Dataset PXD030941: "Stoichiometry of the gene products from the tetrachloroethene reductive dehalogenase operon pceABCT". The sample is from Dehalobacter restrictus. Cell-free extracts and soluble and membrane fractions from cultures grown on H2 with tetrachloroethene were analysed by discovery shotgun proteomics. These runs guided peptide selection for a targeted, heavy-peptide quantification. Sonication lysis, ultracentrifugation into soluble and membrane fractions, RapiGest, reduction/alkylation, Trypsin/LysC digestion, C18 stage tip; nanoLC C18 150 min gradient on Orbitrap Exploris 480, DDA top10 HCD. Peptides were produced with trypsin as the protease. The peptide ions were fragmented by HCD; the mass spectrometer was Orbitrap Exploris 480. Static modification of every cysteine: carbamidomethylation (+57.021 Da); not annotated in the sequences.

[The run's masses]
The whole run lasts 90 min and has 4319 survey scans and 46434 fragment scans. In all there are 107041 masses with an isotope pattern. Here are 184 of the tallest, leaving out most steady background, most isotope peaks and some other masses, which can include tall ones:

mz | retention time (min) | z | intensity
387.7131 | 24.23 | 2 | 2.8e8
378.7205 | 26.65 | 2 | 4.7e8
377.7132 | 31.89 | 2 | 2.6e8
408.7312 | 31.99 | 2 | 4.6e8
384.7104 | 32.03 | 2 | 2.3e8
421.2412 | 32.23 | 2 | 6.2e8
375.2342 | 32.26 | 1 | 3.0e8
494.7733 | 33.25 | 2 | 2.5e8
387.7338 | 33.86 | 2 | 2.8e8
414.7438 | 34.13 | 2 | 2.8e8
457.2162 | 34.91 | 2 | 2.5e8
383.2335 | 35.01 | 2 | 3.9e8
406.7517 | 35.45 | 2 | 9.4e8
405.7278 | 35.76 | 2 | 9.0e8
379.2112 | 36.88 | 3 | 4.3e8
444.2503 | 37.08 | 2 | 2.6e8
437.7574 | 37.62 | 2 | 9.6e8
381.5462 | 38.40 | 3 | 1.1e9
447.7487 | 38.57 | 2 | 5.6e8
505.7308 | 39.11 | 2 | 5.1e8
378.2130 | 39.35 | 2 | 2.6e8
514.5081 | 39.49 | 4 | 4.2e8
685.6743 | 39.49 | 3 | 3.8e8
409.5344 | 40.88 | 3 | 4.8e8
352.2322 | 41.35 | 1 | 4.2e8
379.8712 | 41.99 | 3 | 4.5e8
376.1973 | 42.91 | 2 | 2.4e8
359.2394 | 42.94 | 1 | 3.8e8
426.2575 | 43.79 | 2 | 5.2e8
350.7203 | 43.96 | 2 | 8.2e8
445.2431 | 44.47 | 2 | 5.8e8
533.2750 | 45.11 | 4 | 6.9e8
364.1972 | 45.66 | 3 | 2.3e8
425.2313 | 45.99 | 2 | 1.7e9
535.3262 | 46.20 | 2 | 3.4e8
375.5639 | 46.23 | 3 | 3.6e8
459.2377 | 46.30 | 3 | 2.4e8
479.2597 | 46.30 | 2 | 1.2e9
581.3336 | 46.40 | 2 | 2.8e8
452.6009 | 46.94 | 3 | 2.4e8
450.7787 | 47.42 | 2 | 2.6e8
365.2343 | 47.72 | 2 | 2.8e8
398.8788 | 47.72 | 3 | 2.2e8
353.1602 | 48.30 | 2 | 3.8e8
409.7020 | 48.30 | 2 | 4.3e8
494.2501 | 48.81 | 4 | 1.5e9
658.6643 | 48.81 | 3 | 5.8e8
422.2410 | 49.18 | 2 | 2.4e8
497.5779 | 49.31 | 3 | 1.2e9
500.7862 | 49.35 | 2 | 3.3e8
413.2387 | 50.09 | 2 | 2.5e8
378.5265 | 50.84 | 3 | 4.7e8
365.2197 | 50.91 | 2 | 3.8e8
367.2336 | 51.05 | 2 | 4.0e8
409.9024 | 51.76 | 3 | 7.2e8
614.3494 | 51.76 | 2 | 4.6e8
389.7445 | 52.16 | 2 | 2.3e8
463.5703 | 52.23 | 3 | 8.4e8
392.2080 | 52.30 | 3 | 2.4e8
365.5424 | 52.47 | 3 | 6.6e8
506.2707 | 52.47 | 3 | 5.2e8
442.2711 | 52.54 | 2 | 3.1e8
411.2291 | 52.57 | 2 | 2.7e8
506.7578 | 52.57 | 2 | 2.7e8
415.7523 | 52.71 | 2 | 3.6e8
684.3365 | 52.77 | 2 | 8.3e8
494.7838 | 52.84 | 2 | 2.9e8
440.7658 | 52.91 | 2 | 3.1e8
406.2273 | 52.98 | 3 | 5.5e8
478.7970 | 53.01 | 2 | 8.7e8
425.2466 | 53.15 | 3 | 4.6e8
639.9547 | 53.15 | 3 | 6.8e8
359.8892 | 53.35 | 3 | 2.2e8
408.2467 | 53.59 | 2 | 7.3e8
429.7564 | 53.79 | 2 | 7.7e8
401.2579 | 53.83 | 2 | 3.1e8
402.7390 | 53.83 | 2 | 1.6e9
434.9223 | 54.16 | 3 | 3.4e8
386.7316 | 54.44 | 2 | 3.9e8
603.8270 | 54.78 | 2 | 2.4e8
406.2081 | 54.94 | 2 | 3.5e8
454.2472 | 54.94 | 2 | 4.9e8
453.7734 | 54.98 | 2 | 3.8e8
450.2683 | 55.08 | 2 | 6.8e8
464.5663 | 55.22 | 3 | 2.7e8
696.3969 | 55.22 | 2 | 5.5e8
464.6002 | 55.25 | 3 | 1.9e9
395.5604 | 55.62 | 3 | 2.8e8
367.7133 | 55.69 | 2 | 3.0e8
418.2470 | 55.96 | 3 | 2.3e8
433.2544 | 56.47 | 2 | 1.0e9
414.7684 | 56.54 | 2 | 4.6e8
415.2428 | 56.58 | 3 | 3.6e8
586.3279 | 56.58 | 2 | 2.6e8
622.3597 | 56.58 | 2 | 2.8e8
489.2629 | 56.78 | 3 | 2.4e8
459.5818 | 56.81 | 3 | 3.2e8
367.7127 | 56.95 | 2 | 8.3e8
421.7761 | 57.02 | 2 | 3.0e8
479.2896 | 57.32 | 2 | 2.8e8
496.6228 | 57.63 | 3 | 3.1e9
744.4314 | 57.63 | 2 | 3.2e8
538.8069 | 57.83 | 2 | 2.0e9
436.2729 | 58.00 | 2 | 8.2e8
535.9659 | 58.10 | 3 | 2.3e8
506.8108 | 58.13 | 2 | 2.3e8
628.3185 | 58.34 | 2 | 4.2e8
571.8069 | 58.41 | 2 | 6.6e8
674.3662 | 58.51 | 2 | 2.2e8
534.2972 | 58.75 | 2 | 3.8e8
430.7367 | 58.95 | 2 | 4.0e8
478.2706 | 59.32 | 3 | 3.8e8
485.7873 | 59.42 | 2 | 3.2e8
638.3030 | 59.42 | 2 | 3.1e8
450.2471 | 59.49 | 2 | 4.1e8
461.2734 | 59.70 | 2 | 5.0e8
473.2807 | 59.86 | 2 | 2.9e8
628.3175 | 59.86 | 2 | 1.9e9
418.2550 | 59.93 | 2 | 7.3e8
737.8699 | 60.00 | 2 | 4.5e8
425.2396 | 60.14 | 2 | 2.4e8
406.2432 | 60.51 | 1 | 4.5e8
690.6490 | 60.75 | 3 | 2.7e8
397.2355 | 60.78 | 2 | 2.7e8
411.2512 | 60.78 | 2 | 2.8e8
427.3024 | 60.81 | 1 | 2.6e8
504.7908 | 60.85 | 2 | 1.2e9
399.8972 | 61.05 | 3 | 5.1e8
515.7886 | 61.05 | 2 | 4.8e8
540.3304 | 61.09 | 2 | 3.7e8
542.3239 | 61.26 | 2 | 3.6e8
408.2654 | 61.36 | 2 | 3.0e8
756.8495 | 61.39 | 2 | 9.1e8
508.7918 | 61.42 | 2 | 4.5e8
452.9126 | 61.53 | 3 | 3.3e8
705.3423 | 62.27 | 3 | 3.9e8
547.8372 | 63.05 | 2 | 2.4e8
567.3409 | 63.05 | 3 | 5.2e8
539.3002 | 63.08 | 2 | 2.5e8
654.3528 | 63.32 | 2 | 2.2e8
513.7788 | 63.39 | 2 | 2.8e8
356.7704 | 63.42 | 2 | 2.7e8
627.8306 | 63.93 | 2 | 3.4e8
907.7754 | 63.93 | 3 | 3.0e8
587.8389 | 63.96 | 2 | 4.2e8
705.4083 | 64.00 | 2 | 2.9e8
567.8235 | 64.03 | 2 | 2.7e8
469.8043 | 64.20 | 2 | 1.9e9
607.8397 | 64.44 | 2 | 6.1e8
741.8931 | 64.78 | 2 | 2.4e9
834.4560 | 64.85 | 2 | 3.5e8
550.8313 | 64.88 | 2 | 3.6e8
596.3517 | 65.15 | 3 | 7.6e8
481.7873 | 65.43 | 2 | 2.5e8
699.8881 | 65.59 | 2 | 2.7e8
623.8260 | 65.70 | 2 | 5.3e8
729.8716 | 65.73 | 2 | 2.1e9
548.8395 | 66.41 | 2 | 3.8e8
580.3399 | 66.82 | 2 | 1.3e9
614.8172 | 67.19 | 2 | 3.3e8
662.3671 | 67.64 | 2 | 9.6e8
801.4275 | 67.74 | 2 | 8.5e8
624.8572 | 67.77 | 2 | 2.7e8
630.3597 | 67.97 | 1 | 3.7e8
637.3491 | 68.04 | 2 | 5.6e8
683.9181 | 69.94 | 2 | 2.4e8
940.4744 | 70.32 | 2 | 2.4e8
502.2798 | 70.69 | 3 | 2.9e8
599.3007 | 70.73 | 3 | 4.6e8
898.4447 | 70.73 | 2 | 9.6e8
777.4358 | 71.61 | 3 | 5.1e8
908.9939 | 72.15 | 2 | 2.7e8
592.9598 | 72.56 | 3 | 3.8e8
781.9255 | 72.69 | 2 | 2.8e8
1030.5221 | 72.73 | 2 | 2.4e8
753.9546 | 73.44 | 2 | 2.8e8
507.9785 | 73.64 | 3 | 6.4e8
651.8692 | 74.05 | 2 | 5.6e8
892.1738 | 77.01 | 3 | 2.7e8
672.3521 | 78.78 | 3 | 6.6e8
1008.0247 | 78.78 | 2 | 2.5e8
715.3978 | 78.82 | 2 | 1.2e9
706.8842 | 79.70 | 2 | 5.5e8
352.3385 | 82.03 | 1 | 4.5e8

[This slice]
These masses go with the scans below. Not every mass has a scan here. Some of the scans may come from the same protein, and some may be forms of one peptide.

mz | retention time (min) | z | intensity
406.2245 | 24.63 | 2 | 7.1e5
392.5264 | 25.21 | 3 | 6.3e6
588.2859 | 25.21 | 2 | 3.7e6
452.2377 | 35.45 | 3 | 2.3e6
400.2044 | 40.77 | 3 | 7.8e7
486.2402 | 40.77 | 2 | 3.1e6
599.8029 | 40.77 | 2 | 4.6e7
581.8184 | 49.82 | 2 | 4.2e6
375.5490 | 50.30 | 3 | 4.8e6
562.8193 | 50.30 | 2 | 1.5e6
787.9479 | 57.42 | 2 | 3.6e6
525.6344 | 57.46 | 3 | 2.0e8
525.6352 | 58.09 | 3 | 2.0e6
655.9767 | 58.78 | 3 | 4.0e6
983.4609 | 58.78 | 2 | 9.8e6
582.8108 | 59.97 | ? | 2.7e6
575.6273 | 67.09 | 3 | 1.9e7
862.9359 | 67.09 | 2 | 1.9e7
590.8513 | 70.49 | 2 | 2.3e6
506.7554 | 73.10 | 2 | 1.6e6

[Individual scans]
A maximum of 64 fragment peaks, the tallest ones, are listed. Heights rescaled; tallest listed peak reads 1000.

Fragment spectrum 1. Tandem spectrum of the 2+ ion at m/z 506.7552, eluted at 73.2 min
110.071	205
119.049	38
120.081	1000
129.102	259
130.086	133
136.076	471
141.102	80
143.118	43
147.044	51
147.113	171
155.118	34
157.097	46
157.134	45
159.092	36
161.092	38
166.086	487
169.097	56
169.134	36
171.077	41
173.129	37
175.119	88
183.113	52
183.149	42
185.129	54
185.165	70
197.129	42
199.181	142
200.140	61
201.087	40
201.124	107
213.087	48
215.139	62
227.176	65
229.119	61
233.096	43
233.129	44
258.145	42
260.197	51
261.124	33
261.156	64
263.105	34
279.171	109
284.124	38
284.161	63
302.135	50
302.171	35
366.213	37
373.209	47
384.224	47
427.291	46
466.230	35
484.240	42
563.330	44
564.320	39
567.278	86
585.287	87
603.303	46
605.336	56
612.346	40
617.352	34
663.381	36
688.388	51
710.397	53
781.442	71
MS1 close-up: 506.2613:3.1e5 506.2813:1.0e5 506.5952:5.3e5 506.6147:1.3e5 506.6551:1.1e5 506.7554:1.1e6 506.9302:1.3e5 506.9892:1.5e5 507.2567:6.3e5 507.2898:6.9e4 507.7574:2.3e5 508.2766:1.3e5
Best hit: TSLAETMLF (prob. 99%)
Peaks accounted for: imm F 120.081, a2 161.092, y1 166.086, b2-H2O 171.077, y2 279.171, int(AET-H2O) 284.124, b3-H2O 284.161, int(AET) 302.135, b3 302.171, b4 373.209, b5-H2O 484.240, b6-H2O 585.287, b6 603.303

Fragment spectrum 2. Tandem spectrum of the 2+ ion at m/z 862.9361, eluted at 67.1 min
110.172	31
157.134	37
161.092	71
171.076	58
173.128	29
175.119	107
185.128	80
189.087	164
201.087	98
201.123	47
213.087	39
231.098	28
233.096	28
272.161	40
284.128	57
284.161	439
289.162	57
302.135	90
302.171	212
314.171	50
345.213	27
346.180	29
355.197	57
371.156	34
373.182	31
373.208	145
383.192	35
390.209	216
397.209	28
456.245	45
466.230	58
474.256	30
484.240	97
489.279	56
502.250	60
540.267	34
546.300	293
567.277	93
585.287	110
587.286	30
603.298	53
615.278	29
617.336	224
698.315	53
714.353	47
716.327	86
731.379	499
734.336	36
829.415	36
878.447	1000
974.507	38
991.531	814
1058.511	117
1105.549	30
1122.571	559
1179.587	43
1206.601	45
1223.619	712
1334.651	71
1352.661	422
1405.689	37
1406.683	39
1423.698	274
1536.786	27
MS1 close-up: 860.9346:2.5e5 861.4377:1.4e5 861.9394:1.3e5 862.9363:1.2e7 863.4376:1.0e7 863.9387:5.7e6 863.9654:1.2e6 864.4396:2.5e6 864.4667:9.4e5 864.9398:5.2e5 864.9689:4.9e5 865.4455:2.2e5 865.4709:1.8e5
Compared with scan 1, this peptide measures about 712.36 Da heavier. Shared peaks include scan 1's b3, b4 and b6. Shifted by that mass: that scan's y1 to 878.447 (y8 here), y2 to 991.531 (y9 here).
Best hit: TSLAETMLFNAGVTNR (prob. 99%)
Peaks accounted for: int(LA-CO) 157.134, a2 161.092, b2-H2O 171.076, int(SL-CO) 173.128, y1 175.119, int(LA) 185.128, b2 189.087, int(AE) 201.087, int(SL) 201.123, int(ET-H2O) 213.087, int(ET) 231.098, int(TM) 233.096, int(SLA) 272.161, b3-H2O 284.161, y2 289.162, int(AET) 302.135, b3 302.171, int(LAE) 314.171, a4 345.213, int(TML) 346.180, b4-H2O 355.197, y3-NH3 373.182, b4 373.208, y3 390.209, a5 474.256, b5-H2O 484.240, y4 489.279, b5 502.250, y5 546.300, b6-H2O 585.287, b6 603.298, y6 617.336, y7-NH3 714.353, b7-H2O 716.327, y7 731.379, b7 734.336, b8-H2O 829.415, y8 878.447, y9-NH3 974.507, y9 991.531, y10-NH3 1105.549, y10 1122.571, y11-NH3 1206.601, y11 1223.619, y12-H2O 1334.651, y12 1352.661, y13-H2O 1405.689, y13-NH3 1406.683, y13 1423.698, y14 1536.786

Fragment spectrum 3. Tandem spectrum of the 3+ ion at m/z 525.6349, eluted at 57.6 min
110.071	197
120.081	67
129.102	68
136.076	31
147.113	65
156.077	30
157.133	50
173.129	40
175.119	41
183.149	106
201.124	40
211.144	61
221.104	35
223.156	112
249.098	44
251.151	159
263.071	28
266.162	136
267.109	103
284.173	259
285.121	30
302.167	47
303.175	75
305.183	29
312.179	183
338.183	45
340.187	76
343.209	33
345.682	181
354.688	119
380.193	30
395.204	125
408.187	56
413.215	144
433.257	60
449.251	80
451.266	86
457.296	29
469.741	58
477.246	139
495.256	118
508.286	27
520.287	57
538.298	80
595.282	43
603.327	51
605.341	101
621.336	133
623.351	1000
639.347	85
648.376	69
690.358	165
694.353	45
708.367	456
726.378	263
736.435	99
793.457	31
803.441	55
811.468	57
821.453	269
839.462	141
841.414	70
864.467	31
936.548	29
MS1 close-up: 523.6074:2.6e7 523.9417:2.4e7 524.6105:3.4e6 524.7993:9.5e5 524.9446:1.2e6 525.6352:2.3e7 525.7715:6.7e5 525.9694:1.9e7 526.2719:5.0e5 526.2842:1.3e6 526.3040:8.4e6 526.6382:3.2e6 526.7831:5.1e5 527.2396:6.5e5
Best hit: HISISTSLIPIEHK (prob. 99%)
Peaks accounted for: imm H 110.071, y1-H2O 129.102, y1 147.113, int(IS-CO) 173.129, int(IP-CO) 183.149, int(IS) 201.124, int(IP) 211.144, a2 223.156, int(EH-H2O) 249.098, b2 251.151, y2-H2O 266.162, int(EH) 267.109, y2 284.173, y5-H2O^2+ 303.175, y5^2+ 312.179, b3 338.183, int(PIE) 340.187, b7-H2O^2+ 354.688, int(IEH) 380.193, y3-H2O 395.204, y3 413.215, b4-H2O 433.257, b4 451.266, int(PIEH) 477.246, y4-H2O 508.286, b5-H2O 520.287, b5 538.298, y5-H2O 605.341, b6-H2O 621.336, y5 623.351, b6 639.347, b7-H2O 708.367, b7 726.378, y6 736.435, a8 811.468, b8-H2O 821.453, b8 839.462, y8 936.548

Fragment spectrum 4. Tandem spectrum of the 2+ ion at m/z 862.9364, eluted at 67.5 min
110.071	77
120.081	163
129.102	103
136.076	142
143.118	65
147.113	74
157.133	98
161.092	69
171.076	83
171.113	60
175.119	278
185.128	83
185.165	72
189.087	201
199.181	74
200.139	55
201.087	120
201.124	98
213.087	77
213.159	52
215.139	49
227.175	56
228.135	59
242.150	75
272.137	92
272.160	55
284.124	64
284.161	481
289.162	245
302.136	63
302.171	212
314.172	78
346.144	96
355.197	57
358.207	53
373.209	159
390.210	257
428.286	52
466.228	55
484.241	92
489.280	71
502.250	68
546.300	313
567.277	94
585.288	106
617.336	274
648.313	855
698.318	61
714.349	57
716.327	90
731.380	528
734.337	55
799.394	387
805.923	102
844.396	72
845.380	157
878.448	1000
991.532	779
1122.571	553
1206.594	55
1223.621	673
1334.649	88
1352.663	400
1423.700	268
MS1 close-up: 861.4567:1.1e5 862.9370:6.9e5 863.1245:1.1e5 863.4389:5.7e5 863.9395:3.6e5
The same precursor as scan 2 and at about the same time. The peaks in common include scan 2's y6, y7, y8, y9, y10, y11, y12 and y13.
Best hit: TSLAETMLFNAGVTNR (prob. 99%)
Peaks accounted for: imm F 120.081, int(LA-CO) 157.133, a2 161.092, b2-H2O 171.076, y1 175.119, int(LA) 185.128, b2 189.087, int(AE) 201.087, int(SL) 201.124, int(AGV) 228.135, y2-NH3 272.137, int(SLA) 272.160, int(AET-H2O) 284.124, b3-H2O 284.161, y2 289.162, int(AET) 302.136, b3 302.171, int(LAE) 314.172, b4-H2O 355.197, b4 373.209, y3 390.210, b5-H2O 484.241, y4 489.280, b5 502.250, y5 546.300, b6-H2O 585.288, y6 617.336, y7-NH3 714.349, b7-H2O 716.327, y7 731.380, b7 734.337, y8 878.448, y9 991.532, y10 1122.571, y11-NH3 1206.594, y11 1223.621, y12-H2O 1334.649, y12 1352.663, y13 1423.700

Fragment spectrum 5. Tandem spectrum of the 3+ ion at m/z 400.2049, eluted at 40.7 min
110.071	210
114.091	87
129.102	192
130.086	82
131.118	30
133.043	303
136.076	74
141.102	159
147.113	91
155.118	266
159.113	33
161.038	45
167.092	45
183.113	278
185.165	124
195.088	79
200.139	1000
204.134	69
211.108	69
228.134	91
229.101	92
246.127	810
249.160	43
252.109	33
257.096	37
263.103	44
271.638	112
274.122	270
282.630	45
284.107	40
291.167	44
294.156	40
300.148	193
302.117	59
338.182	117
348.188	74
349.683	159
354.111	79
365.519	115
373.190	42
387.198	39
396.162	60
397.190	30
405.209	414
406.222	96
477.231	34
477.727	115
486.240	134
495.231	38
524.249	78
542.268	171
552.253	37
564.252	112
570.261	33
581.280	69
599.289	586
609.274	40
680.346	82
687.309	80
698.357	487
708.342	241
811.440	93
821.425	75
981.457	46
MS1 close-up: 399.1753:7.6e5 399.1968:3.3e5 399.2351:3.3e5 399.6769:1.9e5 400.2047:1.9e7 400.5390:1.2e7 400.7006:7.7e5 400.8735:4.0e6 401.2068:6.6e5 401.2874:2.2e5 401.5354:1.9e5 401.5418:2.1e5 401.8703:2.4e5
Best hit: NICLVGHGGSGK (prob. 99%)
Peaks accounted for: imm H 110.071, y1-H2O 129.102, y1-NH3 130.086, imm C(cam) 133.043, y1 147.113, int(GH-CO) 167.092, int(GH) 195.088, a2 200.139, y2 204.134, b2-NH3 211.108, b2 228.134, int(IC-CO) 246.127, int(GHG) 252.109, y6^2+ 271.638, int(IC) 274.122, y3 291.167, int(VGH) 294.156, y7^2+ 300.148, y4 348.188, y8^2+ 349.683, int(CLV) 373.190, y5-H2O 387.198, y5 405.209, y9^2+ 406.222, y10-H2O^2+ 477.231, y10-NH3^2+ 477.727, y10^2+ 486.240, y6 542.268, y7-H2O 581.280, y7 599.289, y8-H2O 680.346, y8 698.357, y9 811.440

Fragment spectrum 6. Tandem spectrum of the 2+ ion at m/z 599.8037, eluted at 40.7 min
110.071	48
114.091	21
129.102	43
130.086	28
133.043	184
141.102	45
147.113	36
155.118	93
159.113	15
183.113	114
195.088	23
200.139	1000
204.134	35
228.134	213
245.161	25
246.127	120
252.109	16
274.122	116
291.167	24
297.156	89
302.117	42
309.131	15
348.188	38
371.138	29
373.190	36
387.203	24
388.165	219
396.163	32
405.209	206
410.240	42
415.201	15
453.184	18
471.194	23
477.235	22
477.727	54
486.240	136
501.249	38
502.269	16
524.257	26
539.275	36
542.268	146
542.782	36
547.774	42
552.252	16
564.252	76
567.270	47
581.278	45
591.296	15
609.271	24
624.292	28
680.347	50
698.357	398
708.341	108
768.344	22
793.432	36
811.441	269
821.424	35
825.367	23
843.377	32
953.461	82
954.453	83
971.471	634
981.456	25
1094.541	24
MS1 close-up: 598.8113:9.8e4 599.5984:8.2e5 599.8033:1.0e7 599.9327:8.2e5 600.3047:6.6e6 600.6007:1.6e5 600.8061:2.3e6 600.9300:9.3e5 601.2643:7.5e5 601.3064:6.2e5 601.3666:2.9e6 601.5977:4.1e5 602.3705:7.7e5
The same neutral mass as scan 5, at another charge and at about the same time. Recurring here: that scan's y2, y3, y4, y5, y6, y8, y9 and y10^2+.
Best hit: NICLVGHGGSGK (prob. 99%)
Peaks accounted for: imm H 110.071, y1-H2O 129.102, y1-NH3 130.086, imm C(cam) 133.043, y1 147.113, int(GH) 195.088, a2 200.139, y2 204.134, b2 228.134, int(IC-CO) 246.127, int(GHG) 252.109, int(IC) 274.122, y3 291.167, int(GHGG) 309.131, y4 348.188, b3-NH3 371.138, int(CLV) 373.190, y5-H2O 387.203, b3 388.165, y5 405.209, y10-H2O^2+ 477.235, y10-NH3^2+ 477.727, y10^2+ 486.240, b4 501.249, y6-H2O 524.257, y6 542.268, y11^2+ 542.782, y7-H2O 581.278, y8-H2O 680.347, y8 698.357, y9-H2O 793.432, y9 811.441, y10-H2O 953.461, y10-NH3 954.453, y10 971.471

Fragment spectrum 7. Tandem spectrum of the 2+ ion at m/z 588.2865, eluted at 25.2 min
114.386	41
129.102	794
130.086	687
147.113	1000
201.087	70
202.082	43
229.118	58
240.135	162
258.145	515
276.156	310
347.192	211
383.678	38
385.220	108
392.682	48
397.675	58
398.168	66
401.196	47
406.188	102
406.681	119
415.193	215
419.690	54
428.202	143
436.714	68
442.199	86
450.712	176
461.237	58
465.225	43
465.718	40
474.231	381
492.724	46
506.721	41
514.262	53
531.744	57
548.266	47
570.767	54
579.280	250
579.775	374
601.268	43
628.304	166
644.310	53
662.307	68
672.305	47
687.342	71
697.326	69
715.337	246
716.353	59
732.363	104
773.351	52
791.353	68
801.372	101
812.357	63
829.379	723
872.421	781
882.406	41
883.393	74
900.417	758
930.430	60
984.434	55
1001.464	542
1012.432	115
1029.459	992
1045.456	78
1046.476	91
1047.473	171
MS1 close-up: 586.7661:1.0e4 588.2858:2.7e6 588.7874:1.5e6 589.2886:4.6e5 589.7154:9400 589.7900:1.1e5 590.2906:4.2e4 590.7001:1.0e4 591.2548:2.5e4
Best hit: LDRENSNAEK (prob. 99%)
Peaks accounted for: y1-H2O 129.102, y1-NH3 130.086, y1 147.113, int(AE) 201.087, int(NS) 202.082, b2 229.118, y2-H2O 258.145, y2 276.156, y3 347.192, b3 385.220, b7-H2O^2+ 406.188, b7-NH3^2+ 406.681, b7^2+ 415.193, b8-NH3^2+ 442.199, b8^2+ 450.712, y4 461.237, y8-H2O^2+ 465.225, y8-NH3^2+ 465.718, y8^2+ 474.231, b9-NH3^2+ 506.721, b4 514.262, y9^2+ 531.744, y5 548.266, parent-H2O^2+ 579.280, parent-NH3^2+ 579.775, b5 628.304, y6 662.307, a6 687.342, b6-H2O 697.326, b6 715.337, y7 791.353, b7-NH3 812.357, b7 829.379, a8 872.421, b8-H2O 882.406, b8-NH3 883.393, b8 900.417, y8-NH3 930.430, a9 1001.464, b9-NH3 1012.432, b9 1029.459, y9-NH3 1045.456

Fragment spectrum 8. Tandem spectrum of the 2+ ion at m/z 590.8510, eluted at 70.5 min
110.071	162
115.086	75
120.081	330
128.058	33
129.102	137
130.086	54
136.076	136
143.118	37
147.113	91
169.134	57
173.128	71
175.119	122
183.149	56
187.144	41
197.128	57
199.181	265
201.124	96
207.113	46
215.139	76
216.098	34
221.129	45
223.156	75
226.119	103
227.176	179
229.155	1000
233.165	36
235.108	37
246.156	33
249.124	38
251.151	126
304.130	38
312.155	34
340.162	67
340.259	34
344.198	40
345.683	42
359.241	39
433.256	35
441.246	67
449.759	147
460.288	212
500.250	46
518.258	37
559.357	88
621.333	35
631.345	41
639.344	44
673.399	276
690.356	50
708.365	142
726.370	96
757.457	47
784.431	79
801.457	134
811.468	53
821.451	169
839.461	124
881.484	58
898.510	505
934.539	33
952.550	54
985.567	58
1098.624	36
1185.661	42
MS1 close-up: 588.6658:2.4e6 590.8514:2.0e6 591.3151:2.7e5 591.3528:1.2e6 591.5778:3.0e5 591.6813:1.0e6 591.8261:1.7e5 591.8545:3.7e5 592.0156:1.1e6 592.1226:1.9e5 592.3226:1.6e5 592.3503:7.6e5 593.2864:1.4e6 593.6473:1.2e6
Compared with scan 3, this peptide measures about 394.20 Da lighter. The peaks in common include that scan's b2, b6, b7 and b8. Moved by the same mass: scan 3's y5 to 229.155 (y2 here).
Best hit: HISISTSLIPI (prob. 99%)
Peaks accounted for: imm H 110.071, a2 223.156, y2 229.155, b2 251.151, b4-H2O 433.256, b6-H2O 621.333, b6 639.344, b7-H2O 708.365, b7 726.370, a8 811.468, b8-H2O 821.451, b8 839.461, b9-H2O 934.539, b9 952.550

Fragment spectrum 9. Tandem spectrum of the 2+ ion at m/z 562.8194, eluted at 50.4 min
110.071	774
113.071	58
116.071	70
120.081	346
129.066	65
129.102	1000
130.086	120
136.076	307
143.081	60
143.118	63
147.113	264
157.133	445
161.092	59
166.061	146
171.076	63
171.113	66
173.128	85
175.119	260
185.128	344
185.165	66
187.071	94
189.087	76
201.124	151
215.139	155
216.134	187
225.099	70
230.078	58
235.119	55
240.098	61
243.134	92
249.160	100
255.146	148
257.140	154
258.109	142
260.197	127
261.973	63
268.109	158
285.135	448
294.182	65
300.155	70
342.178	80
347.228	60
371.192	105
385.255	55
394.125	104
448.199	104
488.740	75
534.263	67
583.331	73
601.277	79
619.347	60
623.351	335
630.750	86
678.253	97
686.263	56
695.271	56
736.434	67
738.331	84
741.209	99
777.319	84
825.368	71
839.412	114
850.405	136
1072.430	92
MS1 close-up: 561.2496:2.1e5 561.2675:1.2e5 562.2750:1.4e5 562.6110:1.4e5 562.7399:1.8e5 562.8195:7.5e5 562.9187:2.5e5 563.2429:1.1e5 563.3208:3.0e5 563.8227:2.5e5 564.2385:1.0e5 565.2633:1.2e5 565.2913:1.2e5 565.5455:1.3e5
Relative to scan 3, this peptide measures about 450.26 Da lighter. The peaks in common include scan 3's y1, y5 and y6. Moved by the same mass: scan 3's b6 to 189.087 (b2 here).
Best hit: STSLIPIEHK (prob. 80%); alternatively something unlisted (prob. 20%)
Peaks accounted for: imm H 110.071, y1-H2O 129.102, y1-NH3 130.086, y1 147.113, a2 161.092, b2-H2O 171.076, b2 189.087, b3-H2O 258.109, b4-H2O 371.192, y5 623.351, y6 736.434

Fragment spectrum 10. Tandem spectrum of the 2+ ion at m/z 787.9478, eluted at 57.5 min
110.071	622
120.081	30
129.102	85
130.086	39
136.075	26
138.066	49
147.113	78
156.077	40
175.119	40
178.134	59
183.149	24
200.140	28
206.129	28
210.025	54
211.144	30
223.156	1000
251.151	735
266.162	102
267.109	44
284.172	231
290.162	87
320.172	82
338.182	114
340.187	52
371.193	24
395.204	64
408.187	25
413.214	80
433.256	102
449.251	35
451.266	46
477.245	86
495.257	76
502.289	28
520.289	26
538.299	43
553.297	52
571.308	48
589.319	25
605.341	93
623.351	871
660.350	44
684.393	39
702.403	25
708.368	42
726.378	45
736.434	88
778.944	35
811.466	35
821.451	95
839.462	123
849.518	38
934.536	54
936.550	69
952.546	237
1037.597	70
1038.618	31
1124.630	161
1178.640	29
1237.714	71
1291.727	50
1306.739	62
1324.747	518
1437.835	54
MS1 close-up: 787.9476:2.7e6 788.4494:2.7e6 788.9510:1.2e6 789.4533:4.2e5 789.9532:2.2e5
Same neutral mass as scan 3, in a different charge state and at about the same time. The peaks in common include that scan's b7, b8, y1, y2, y3, y5, y6 and y8.
Best hit: HISISTSLIPIEHK (prob. 99%)
Peaks accounted for: imm H 110.071, y1-H2O 129.102, y1-NH3 130.086, y1 147.113, int(IP-CO) 183.149, int(IP) 211.144, a2 223.156, b2 251.151, y2-H2O 266.162, int(EH) 267.109, y2 284.172, b3-H2O 320.172, b3 338.182, int(PIE) 340.187, y3-H2O 395.204, y3 413.214, b4-H2O 433.256, b4 451.266, int(PIEH) 477.245, b5-H2O 520.289, b5 538.299, y5-H2O 605.341, y5 623.351, b7-H2O 708.368, b7 726.378, y6 736.434, parent-H2O^2+ 778.944, a8 811.466, b8-H2O 821.451, b8 839.462, y7 849.518, b9-H2O 934.536, y8 936.550, b9 952.546, y9 1037.597, y10 1124.630, y11 1237.714, b12 1291.727, y12-H2O 1306.739, y12 1324.747, y13 1437.835

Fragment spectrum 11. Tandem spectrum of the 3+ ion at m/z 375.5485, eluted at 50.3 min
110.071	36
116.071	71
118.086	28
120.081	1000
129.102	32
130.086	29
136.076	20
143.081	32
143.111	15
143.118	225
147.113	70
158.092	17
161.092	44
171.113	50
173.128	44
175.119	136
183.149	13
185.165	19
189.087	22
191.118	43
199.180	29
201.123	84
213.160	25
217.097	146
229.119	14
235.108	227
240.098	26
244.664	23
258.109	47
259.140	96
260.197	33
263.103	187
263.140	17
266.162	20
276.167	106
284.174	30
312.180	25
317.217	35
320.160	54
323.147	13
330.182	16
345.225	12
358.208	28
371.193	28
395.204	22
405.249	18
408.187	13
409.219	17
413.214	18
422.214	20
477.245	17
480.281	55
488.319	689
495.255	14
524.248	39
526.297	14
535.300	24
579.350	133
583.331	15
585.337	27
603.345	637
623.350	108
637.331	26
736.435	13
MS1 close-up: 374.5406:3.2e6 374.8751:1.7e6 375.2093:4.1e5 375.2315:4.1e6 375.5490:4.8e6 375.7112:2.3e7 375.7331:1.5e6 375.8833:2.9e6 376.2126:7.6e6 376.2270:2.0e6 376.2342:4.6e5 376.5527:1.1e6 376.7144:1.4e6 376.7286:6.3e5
Relative to scan 10, this peptide measures about 450.26 Da lighter. The peaks in common include that scan's y1, y2, y3, y5 and y6.
Best hit: STSLIPIEHK (prob. 90%)
Peaks accounted for: imm H 110.071, y1-H2O 129.102, y1-NH3 130.086, y1 147.113, a2 161.092, b2 189.087, b3-H2O 258.109, y2-H2O 266.162, y2 284.174, y5^2+ 312.180, b4-H2O 371.193, y3-H2O 395.204, y3 413.214, y4 526.297, y5 623.350, y6 736.435

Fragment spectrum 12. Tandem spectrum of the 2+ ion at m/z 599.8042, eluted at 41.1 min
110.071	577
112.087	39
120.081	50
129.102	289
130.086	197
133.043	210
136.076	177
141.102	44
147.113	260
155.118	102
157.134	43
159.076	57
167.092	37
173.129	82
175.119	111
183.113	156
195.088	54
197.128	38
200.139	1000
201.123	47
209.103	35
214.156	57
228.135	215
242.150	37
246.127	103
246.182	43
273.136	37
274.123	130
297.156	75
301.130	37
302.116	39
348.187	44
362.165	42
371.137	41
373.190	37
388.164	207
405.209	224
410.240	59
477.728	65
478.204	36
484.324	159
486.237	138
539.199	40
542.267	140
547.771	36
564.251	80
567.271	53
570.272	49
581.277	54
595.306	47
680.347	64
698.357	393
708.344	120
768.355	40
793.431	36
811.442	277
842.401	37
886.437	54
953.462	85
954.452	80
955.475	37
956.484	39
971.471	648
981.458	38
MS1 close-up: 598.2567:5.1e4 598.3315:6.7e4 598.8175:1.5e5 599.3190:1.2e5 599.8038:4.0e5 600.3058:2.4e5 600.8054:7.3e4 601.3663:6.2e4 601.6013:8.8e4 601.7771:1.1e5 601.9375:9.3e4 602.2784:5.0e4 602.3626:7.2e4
Same neutral mass as scan 5, in a different charge state and at about the same time. Recurring here: scan 5's b2, y1, y4, y5, y6, y8, y9 and y10^2+.
Best hit: NICLVGHGGSGK (prob. 99%)
Peaks accounted for: imm H 110.071, y1-H2O 129.102, y1-NH3 130.086, imm C(cam) 133.043, y1 147.113, int(GH-CO) 167.092, int(GH) 195.088, a2 200.139, b2 228.135, int(IC-CO) 246.127, int(IC) 274.123, y4 348.187, b3-NH3 371.137, int(CLV) 373.190, b3 388.164, y5 405.209, y10-NH3^2+ 477.728, y10^2+ 486.237, y6 542.267, y7-H2O 581.277, y8-H2O 680.347, y8 698.357, y9-H2O 793.431, y9 811.442, y10-H2O 953.462, y10-NH3 954.452, y10 971.471

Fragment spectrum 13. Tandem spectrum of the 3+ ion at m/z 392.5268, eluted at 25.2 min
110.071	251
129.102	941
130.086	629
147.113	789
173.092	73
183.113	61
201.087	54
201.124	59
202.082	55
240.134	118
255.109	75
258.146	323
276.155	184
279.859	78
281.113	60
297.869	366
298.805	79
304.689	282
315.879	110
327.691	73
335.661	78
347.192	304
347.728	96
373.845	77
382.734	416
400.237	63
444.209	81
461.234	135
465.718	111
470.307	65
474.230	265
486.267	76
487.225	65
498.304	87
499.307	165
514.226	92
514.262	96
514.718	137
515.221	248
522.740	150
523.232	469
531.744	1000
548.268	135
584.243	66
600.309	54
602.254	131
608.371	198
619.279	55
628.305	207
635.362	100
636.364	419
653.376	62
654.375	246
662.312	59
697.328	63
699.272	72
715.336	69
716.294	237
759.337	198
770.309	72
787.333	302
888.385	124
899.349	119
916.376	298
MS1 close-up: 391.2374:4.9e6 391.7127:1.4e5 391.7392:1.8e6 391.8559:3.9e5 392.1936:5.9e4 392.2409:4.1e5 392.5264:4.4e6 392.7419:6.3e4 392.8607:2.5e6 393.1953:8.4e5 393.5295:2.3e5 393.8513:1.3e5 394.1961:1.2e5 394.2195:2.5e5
The same neutral mass as scan 7, in a different charge state and at about the same time. The peaks in common include scan 7's y1, y2, y3, y4, y5, y6, y8^2+ and y9^2+.
Best hit: LDRENSNAEK (prob. 99%)
Peaks accounted for: y1-H2O 129.102, y1-NH3 130.086, y1 147.113, int(AE-CO) 173.092, int(AE) 201.087, a2 201.124, int(NS) 202.082, y2-H2O 258.146, y2 276.155, y3 347.192, y4-NH3 444.209, y4 461.234, y8-NH3^2+ 465.718, y8^2+ 474.230, a4 486.267, int(RENS) 487.225, b4 514.262, int(DREN) 515.221, y9-H2O^2+ 522.740, y9-NH3^2+ 523.232, y9^2+ 531.744, y5 548.268, a5 600.309, b5 628.305, y6 662.312, b6-H2O 697.328, b6 715.336

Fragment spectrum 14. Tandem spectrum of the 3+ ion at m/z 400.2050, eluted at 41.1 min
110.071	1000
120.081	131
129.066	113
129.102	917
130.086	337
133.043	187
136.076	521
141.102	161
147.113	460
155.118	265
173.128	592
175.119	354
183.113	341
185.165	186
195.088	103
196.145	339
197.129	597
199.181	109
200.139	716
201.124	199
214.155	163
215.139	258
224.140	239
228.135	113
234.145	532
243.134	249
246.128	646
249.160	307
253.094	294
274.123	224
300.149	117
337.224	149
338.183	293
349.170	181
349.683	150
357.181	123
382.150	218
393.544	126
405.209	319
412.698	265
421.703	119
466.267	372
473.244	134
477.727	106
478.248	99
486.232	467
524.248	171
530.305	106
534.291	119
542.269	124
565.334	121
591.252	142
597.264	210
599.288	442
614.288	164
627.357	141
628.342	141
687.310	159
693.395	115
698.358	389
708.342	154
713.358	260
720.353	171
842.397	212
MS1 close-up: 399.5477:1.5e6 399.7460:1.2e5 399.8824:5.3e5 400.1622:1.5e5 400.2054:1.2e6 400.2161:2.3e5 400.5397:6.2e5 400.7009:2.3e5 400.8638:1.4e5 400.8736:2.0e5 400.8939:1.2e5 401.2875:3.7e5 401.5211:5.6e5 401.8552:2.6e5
Same precursor as scan 5 and at about the same time. Recurring here: scan 5's b2, y1, y5, y6, y7, y7^2+, y8 and y8^2+.
Best hit: NICLVGHGGSGK (prob. 99%)
Peaks accounted for: imm H 110.071, y1-H2O 129.102, y1-NH3 130.086, imm C(cam) 133.043, y1 147.113, a2 200.139, b2 228.135, y7^2+ 300.149, y8^2+ 349.683, y5 405.209, y10-NH3^2+ 477.727, y6 542.269, y7 599.288, y8 698.358
Looks chimeric with: QLLEVQHDSK (3+, m/z 399.55): y2 234.145, y3 349.170, y4 486.232, y5 614.288, y6 713.358, y7 842.397

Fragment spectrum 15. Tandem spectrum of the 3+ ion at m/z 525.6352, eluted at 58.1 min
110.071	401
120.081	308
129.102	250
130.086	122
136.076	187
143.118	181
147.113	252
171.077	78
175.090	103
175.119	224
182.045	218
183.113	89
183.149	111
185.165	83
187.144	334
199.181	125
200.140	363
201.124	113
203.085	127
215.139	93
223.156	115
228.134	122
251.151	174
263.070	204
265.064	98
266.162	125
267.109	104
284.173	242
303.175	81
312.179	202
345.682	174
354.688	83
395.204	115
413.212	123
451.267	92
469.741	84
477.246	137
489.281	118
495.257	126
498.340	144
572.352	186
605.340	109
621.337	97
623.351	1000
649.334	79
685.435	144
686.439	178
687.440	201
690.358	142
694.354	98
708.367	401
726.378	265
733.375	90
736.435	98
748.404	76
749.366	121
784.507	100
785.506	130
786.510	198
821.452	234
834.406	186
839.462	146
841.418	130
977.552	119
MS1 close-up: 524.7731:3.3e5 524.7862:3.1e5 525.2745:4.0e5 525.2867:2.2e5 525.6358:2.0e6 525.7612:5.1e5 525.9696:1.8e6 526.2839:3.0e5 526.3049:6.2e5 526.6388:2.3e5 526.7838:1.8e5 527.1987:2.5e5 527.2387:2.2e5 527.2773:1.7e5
Same precursor as scan 3. Shared peaks include scan 3's b7, b8, y1, y2, y3, y5, y5^2+ and y6.
Best hit: HISISTSLIPIEHK (prob. 99%)
Peaks accounted for: imm H 110.071, y1-H2O 129.102, y1-NH3 130.086, y1 147.113, a2 223.156, b2 251.151, y2-H2O 266.162, y2 284.173, y5-H2O^2+ 303.175, y5^2+ 312.179, b7-H2O^2+ 354.688, y3-H2O 395.204, y3 413.212, b4 451.267, int(PIEH) 477.246, y5-H2O 605.340, b6-H2O 621.337, y5 623.351, b7-H2O 708.367, b7 726.378, y6 736.435, b8-H2O 821.452, b8 839.462

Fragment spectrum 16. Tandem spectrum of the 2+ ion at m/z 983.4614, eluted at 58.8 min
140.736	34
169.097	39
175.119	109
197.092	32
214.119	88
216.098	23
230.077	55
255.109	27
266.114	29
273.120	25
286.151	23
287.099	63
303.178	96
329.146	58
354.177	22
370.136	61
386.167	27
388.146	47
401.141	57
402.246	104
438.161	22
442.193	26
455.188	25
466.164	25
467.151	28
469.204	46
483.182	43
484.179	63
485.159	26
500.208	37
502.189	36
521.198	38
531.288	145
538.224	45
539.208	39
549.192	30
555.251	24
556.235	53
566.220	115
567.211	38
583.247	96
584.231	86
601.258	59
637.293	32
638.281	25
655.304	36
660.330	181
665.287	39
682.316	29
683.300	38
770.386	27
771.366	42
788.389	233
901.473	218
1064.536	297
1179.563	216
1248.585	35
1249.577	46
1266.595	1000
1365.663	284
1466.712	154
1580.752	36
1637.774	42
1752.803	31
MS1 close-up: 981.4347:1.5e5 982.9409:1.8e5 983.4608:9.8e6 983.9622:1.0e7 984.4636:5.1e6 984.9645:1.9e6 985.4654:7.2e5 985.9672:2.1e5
Best hit: VNDGNTVSDYLQEEVQR (prob. 99%)
Peaks accounted for: y1 175.119, b2-NH3 197.092, b2 214.119, int(NT) 216.098, int(ND) 230.077, int(GNT-H2O) 255.109, int(GNT) 273.120, y2-NH3 286.151, int(NDG) 287.099, y2 303.178, b3 329.146, b4 386.167, int(DGNT) 388.146, int(NDGN) 401.141, y3 402.246, b5-NH3 483.182, b5 500.208, y4 531.288, b6-H2O 583.247, b6-NH3 584.231, b6 601.258, y5 660.330, b7-H2O 682.316, b7-NH3 683.300, y6-NH3 771.366, y6 788.389, y7 901.473, y8 1064.536, y9 1179.563, y10-H2O 1248.585, y10-NH3 1249.577, y10 1266.595, y11 1365.663, y12 1466.712, y13 1580.752, y14 1637.774, y15 1752.803

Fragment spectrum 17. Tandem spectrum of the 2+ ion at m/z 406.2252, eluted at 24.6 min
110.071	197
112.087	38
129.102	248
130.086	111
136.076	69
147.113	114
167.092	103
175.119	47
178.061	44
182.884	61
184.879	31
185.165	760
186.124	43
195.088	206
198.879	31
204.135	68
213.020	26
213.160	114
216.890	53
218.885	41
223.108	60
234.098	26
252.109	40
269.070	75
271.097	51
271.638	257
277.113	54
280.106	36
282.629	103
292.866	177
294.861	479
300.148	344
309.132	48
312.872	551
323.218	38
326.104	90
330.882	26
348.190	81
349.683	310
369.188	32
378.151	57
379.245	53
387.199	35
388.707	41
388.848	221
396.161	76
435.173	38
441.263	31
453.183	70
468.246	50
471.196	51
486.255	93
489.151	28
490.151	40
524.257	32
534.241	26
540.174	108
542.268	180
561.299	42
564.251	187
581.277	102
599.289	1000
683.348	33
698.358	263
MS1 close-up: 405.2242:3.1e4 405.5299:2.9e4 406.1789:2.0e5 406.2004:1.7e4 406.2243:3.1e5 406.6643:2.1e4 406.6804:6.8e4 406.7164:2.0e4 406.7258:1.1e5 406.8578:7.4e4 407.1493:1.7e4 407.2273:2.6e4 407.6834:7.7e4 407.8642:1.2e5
Relative to scan 6, the neutral mass is about 387.16 Da lighter. The peaks in common include that scan's y1, y2, y4, y6 and y8.
Best hit: LVGHGGSGK (prob. 99%)
Peaks accounted for: imm H 110.071, y1-H2O 129.102, y1-NH3 130.086, y1 147.113, int(GH-CO) 167.092, a2 185.165, y2-H2O 186.124, int(GH) 195.088, y2 204.135, b2 213.160, int(GHG) 252.109, y6^2+ 271.638, y7^2+ 300.148, int(GHGG) 309.132, y4 348.190, y8^2+ 349.683, y5-H2O 387.199, y6-H2O 524.257, y6 542.268, y7-H2O 581.277, y7 599.289, y8 698.358

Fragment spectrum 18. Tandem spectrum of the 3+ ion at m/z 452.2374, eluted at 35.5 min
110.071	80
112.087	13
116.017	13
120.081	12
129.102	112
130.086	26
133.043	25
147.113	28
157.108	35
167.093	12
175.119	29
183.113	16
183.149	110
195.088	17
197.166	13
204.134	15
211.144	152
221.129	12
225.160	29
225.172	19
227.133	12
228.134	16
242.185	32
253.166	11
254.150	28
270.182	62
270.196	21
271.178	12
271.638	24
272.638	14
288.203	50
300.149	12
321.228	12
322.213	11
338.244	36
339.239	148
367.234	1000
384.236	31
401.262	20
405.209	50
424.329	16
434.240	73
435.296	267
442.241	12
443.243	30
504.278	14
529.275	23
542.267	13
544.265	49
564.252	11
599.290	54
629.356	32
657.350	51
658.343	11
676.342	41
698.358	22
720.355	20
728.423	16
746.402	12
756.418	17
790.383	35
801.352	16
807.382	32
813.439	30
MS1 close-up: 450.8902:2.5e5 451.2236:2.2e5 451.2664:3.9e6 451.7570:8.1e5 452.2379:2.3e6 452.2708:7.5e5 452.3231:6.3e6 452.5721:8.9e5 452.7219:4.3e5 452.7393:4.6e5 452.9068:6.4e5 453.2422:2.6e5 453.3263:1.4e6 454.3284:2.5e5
Relative to scan 12, this peptide measures about 156.10 Da heavier. Recurring here: that scan's y1, y5, y6 and y8. Moved by the same mass: that scan's b2 to 384.236 (b3 here), b3 to 544.265 (b4 here).
Best hit: RNICLVGHGGSGK (prob. 98%)
Peaks accounted for: imm H 110.071, imm R-NH3 112.087, y1-H2O 129.102, y1-NH3 130.086, imm C(cam) 133.043, y1 147.113, y2 204.134, y6^2+ 271.638, b4^2+ 272.638, y7^2+ 300.149, b3 384.236, y5 405.209, y6 542.267, b4 544.265, y7 599.290, a5 629.356, b5 657.350, y8 698.358, a6 728.423, b6 756.418, b7 813.439

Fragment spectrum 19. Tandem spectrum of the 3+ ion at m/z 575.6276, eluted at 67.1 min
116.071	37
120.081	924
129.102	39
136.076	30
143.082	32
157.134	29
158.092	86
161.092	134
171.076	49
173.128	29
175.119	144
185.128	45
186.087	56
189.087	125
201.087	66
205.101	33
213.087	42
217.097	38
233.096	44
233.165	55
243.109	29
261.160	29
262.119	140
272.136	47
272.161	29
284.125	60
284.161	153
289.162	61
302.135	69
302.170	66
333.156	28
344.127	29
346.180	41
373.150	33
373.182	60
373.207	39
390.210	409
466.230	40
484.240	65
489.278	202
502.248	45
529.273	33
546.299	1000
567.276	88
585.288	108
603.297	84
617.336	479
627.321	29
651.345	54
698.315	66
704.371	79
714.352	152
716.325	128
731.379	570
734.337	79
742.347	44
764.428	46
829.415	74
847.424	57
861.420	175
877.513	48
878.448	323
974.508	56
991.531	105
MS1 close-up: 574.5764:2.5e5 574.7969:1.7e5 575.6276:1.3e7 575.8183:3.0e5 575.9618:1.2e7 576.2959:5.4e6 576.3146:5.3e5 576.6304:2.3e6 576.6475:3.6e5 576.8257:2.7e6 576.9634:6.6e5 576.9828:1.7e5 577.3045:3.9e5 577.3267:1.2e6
The same neutral mass as scan 4, at another charge and at about the same time. The peaks in common include that scan's y2, y3, y4, y5, y6, y7, y8 and y9.
Best hit: TSLAETMLFNAGVTNR (prob. 99%)
Peaks accounted for: imm F 120.081, int(LA-CO) 157.134, y1-NH3 158.092, a2 161.092, b2-H2O 171.076, y1 175.119, int(LA) 185.128, int(NA) 186.087, b2 189.087, int(AE) 201.087, int(TM-CO) 205.101, int(TM) 233.096, int(LF-CO) 233.165, int(NAG) 243.109, int(LF) 261.160, int(FN) 262.119, y2-NH3 272.136, int(SLA) 272.161, int(AET-H2O) 284.125, b3-H2O 284.161, y2 289.162, int(AET) 302.135, b3 302.170, int(FNA) 333.156, int(TML) 346.180, y3-NH3 373.182, b4 373.207, y3 390.210, b5-H2O 484.240, y4 489.278, b5 502.248, y5-NH3 529.273, y5 546.299, b6-H2O 585.288, b6 603.297, y6 617.336, y7-NH3 714.352, b7-H2O 716.325, y7 731.379, b7 734.337, b8-H2O 829.415, b8 847.424, y8-NH3 861.420, y8 878.448, y9-NH3 974.508, y9 991.531

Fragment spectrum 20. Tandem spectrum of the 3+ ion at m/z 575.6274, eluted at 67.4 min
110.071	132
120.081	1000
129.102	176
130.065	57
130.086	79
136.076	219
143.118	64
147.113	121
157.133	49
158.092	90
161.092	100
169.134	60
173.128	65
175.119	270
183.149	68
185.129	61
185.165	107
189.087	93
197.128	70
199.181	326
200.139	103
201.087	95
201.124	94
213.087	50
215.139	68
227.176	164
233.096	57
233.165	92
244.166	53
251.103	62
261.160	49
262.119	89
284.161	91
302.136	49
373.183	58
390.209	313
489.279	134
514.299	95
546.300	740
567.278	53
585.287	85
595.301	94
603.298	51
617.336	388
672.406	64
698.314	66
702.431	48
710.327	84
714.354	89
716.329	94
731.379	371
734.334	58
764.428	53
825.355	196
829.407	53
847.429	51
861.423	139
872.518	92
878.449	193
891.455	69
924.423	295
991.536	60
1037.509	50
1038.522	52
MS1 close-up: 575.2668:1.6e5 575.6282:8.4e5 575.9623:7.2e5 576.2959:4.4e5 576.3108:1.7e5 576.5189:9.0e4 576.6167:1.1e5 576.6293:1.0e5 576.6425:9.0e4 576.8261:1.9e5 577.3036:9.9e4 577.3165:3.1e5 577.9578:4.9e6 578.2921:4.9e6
The same precursor as scan 19 and at about the same time. Recurring here: scan 19's y1, y3, y4, y5, y6, y7, y8 and y9.
Best hit: TSLAETMLFNAGVTNR (prob. 99%)
Peaks accounted for: imm F 120.081, int(LA-CO) 157.133, y1-NH3 158.092, a2 161.092, int(SL-CO) 173.128, y1 175.119, int(LA) 185.129, b2 189.087, int(AE) 201.087, int(SL) 201.124, int(TM) 233.096, int(LF-CO) 233.165, int(LF) 261.160, int(FN) 262.119, b3-H2O 284.161, int(AET) 302.136, y3-NH3 373.183, y3 390.209, y4 489.279, y5 546.300, b6-H2O 585.287, b6 603.298, y6 617.336, y7-NH3 714.354, b7-H2O 716.329, y7 731.379, b7 734.334, b8-H2O 829.407, b8 847.429, y8-NH3 861.423, y8 878.449, y9 991.536

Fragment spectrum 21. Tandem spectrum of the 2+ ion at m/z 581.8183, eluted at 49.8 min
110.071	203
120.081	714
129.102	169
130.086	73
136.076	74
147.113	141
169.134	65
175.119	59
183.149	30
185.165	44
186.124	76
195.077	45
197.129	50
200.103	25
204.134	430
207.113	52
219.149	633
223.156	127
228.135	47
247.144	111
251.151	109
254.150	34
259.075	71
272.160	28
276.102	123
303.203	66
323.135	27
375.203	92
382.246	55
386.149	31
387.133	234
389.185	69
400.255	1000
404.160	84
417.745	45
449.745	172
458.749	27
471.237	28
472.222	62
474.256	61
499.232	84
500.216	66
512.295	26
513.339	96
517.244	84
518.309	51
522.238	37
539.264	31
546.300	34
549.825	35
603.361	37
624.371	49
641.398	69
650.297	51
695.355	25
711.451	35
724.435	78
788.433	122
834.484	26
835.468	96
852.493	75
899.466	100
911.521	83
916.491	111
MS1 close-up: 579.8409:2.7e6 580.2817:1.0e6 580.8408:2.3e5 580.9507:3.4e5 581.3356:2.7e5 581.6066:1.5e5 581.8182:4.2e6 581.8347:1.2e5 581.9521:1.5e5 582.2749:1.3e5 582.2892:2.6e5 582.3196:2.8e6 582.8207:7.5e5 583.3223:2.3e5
Best hit: FVQM[Oxidation]QIPVGK (prob. 99%)
Peaks accounted for: imm F 120.081, y1-H2O 129.102, y1-NH3 130.086, y1 147.113, int(PV-CO) 169.134, y2-H2O 186.124, int(PV) 197.129, y2 204.134, a2 219.149, int(VQ) 228.135, b2 247.144, int(PVG) 254.150, int(QM[Oxidation]) 276.102, y3 303.203, b3 375.203, y4-H2O 382.246, int(M[Oxidation]QI) 389.185, y4 400.255, int(QM[Oxidation]Q) 404.160, y8^2+ 458.749, y5 513.339, int(QM[Oxidation]QI) 517.244, b4 522.238, y6-NH3 624.371, y6 641.398, b5 650.297, y7-CH4SO 724.435, y7 788.433, y8-CH4SO 852.493, y8-NH3 899.466, y8 916.491

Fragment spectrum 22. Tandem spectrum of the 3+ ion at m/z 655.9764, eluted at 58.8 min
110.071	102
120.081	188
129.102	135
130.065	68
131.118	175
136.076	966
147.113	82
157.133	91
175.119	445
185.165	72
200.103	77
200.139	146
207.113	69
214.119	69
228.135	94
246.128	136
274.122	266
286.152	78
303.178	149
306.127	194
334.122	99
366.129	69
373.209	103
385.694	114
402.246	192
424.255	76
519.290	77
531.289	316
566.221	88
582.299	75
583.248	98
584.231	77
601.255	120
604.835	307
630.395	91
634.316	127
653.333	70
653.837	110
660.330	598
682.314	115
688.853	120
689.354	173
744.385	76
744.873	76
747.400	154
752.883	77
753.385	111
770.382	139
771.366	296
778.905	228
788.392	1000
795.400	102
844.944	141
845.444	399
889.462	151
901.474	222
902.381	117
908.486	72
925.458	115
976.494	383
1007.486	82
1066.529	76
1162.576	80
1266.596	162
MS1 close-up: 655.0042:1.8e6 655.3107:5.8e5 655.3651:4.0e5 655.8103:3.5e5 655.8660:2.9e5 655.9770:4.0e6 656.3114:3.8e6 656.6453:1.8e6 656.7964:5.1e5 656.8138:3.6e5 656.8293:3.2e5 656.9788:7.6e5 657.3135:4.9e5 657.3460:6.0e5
Same neutral mass as scan 16, in a different charge state and at about the same time. Recurring here: that scan's y1, y2, y3, y4, y5, y6, y7 and y10.
Best hit: VNDGNTVSDYLQEEVQR (prob. 99%)
Peaks accounted for: imm Y 136.076, y1 175.119, int(VQ-CO) 200.139, b2 214.119, int(VQ) 228.135, y2-NH3 286.152, y2 303.178, int(SDY) 366.129, y6-H2O^2+ 385.694, y3 402.246, y4 531.289, b6-H2O 583.248, b6-NH3 584.231, b6 601.255, y5 660.330, b7-H2O 682.314, y6-H2O 770.382, y6-NH3 771.366, y6 788.392, y7 901.474, b9 902.381, y10 1266.596

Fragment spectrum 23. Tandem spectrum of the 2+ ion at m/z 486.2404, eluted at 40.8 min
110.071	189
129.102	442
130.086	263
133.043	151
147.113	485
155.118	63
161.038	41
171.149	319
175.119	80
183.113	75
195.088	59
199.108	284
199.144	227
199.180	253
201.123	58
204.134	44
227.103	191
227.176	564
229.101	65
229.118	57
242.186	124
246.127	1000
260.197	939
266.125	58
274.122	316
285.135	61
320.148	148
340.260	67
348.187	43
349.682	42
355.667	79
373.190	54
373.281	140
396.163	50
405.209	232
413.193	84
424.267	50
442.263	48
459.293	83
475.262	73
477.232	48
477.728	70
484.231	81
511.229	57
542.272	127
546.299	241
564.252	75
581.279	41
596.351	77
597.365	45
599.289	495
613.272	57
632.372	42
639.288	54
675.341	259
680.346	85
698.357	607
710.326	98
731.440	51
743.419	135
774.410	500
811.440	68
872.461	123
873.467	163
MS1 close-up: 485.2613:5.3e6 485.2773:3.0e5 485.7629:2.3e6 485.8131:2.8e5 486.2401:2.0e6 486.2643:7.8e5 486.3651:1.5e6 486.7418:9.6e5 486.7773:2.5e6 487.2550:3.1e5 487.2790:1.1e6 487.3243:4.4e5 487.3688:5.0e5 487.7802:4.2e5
Compared with scan 17, this peptide measures about 160.03 Da heavier. The peaks in common include that scan's y1, y2, y4, y6, y7, y8 and y8^2+. Shifted by that mass: scan 17's b2 to 373.190 (b3 here).
Best hit: CLVGHGGSGK (prob. 99%)
Peaks accounted for: imm H 110.071, y1-H2O 129.102, y1-NH3 130.086, a1 133.043, y1 147.113, y2 204.134, a2 246.127, b2 274.122, y4 348.187, y8^2+ 349.682, b3 373.190, y5 405.209, parent-H2O^2+ 477.232, parent-NH3^2+ 477.728, y6 542.272, y7-H2O 581.279, y7 599.289, y8-H2O 680.346, y8 698.357, y9 811.440

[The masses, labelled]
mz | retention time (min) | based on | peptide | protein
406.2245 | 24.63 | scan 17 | LVGHGGSGK | Elongation factor G (A0A857DHC2)
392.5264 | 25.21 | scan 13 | LDRENSNAEK | Elongation factor G (A0A857DHC2)
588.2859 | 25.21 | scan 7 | LDRENSNAEK | Elongation factor G (A0A857DHC2)
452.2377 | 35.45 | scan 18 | RNICLVGHGGSGK | Elongation factor G (A0A857DHC2)
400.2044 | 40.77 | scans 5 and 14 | NICLVGHGGSGK | Elongation factor G (A0A857DHC2)
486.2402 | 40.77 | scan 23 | CLVGHGGSGK | Elongation factor G (A0A857DHC2)
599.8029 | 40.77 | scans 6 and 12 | NICLVGHGGSGK | Elongation factor G (A0A857DHC2)
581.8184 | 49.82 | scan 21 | FVQM[Oxidation]QIPVGK | Elongation factor G (A0A857DHC2)
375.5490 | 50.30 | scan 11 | STSLIPIEHK | Elongation factor G (A0A857DHC2)
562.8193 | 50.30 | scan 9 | STSLIPIEHK (uncertain) | Elongation factor G (A0A857DHC2), if the peptide is right
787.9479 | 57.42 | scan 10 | HISISTSLIPIEHK | Elongation factor G (A0A857DHC2)
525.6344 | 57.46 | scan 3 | HISISTSLIPIEHK | Elongation factor G (A0A857DHC2)
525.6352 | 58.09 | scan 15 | HISISTSLIPIEHK | Elongation factor G (A0A857DHC2)
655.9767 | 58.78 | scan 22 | VNDGNTVSDYLQEEVQR | Elongation factor G (A0A857DHC2)
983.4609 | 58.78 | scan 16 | VNDGNTVSDYLQEEVQR | Elongation factor G (A0A857DHC2)
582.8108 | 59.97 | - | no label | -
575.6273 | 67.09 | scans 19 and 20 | TSLAETMLFNAGVTNR | Elongation factor G (A0A857DHC2)
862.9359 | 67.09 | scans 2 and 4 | TSLAETMLFNAGVTNR | Elongation factor G (A0A857DHC2)
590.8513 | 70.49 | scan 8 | HISISTSLIPI | Elongation factor G (A0A857DHC2)
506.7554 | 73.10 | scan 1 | TSLAETMLF | Elongation factor G (A0A857DHC2)

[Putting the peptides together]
- Scans 1, 2, 3, 4, 5, 6, 7, 8, 10, 11, 12, 13, 14, 15, 16, 17, 18, 19, 20, 21, 22 and 23: 12 peptides of Elongation factor G (GQ588_08695, A0A857DHC2). These scans cover residues 10-38, 42-72, 136-145 and 159-168 of its 659 residues. Scan 9 may belong here too.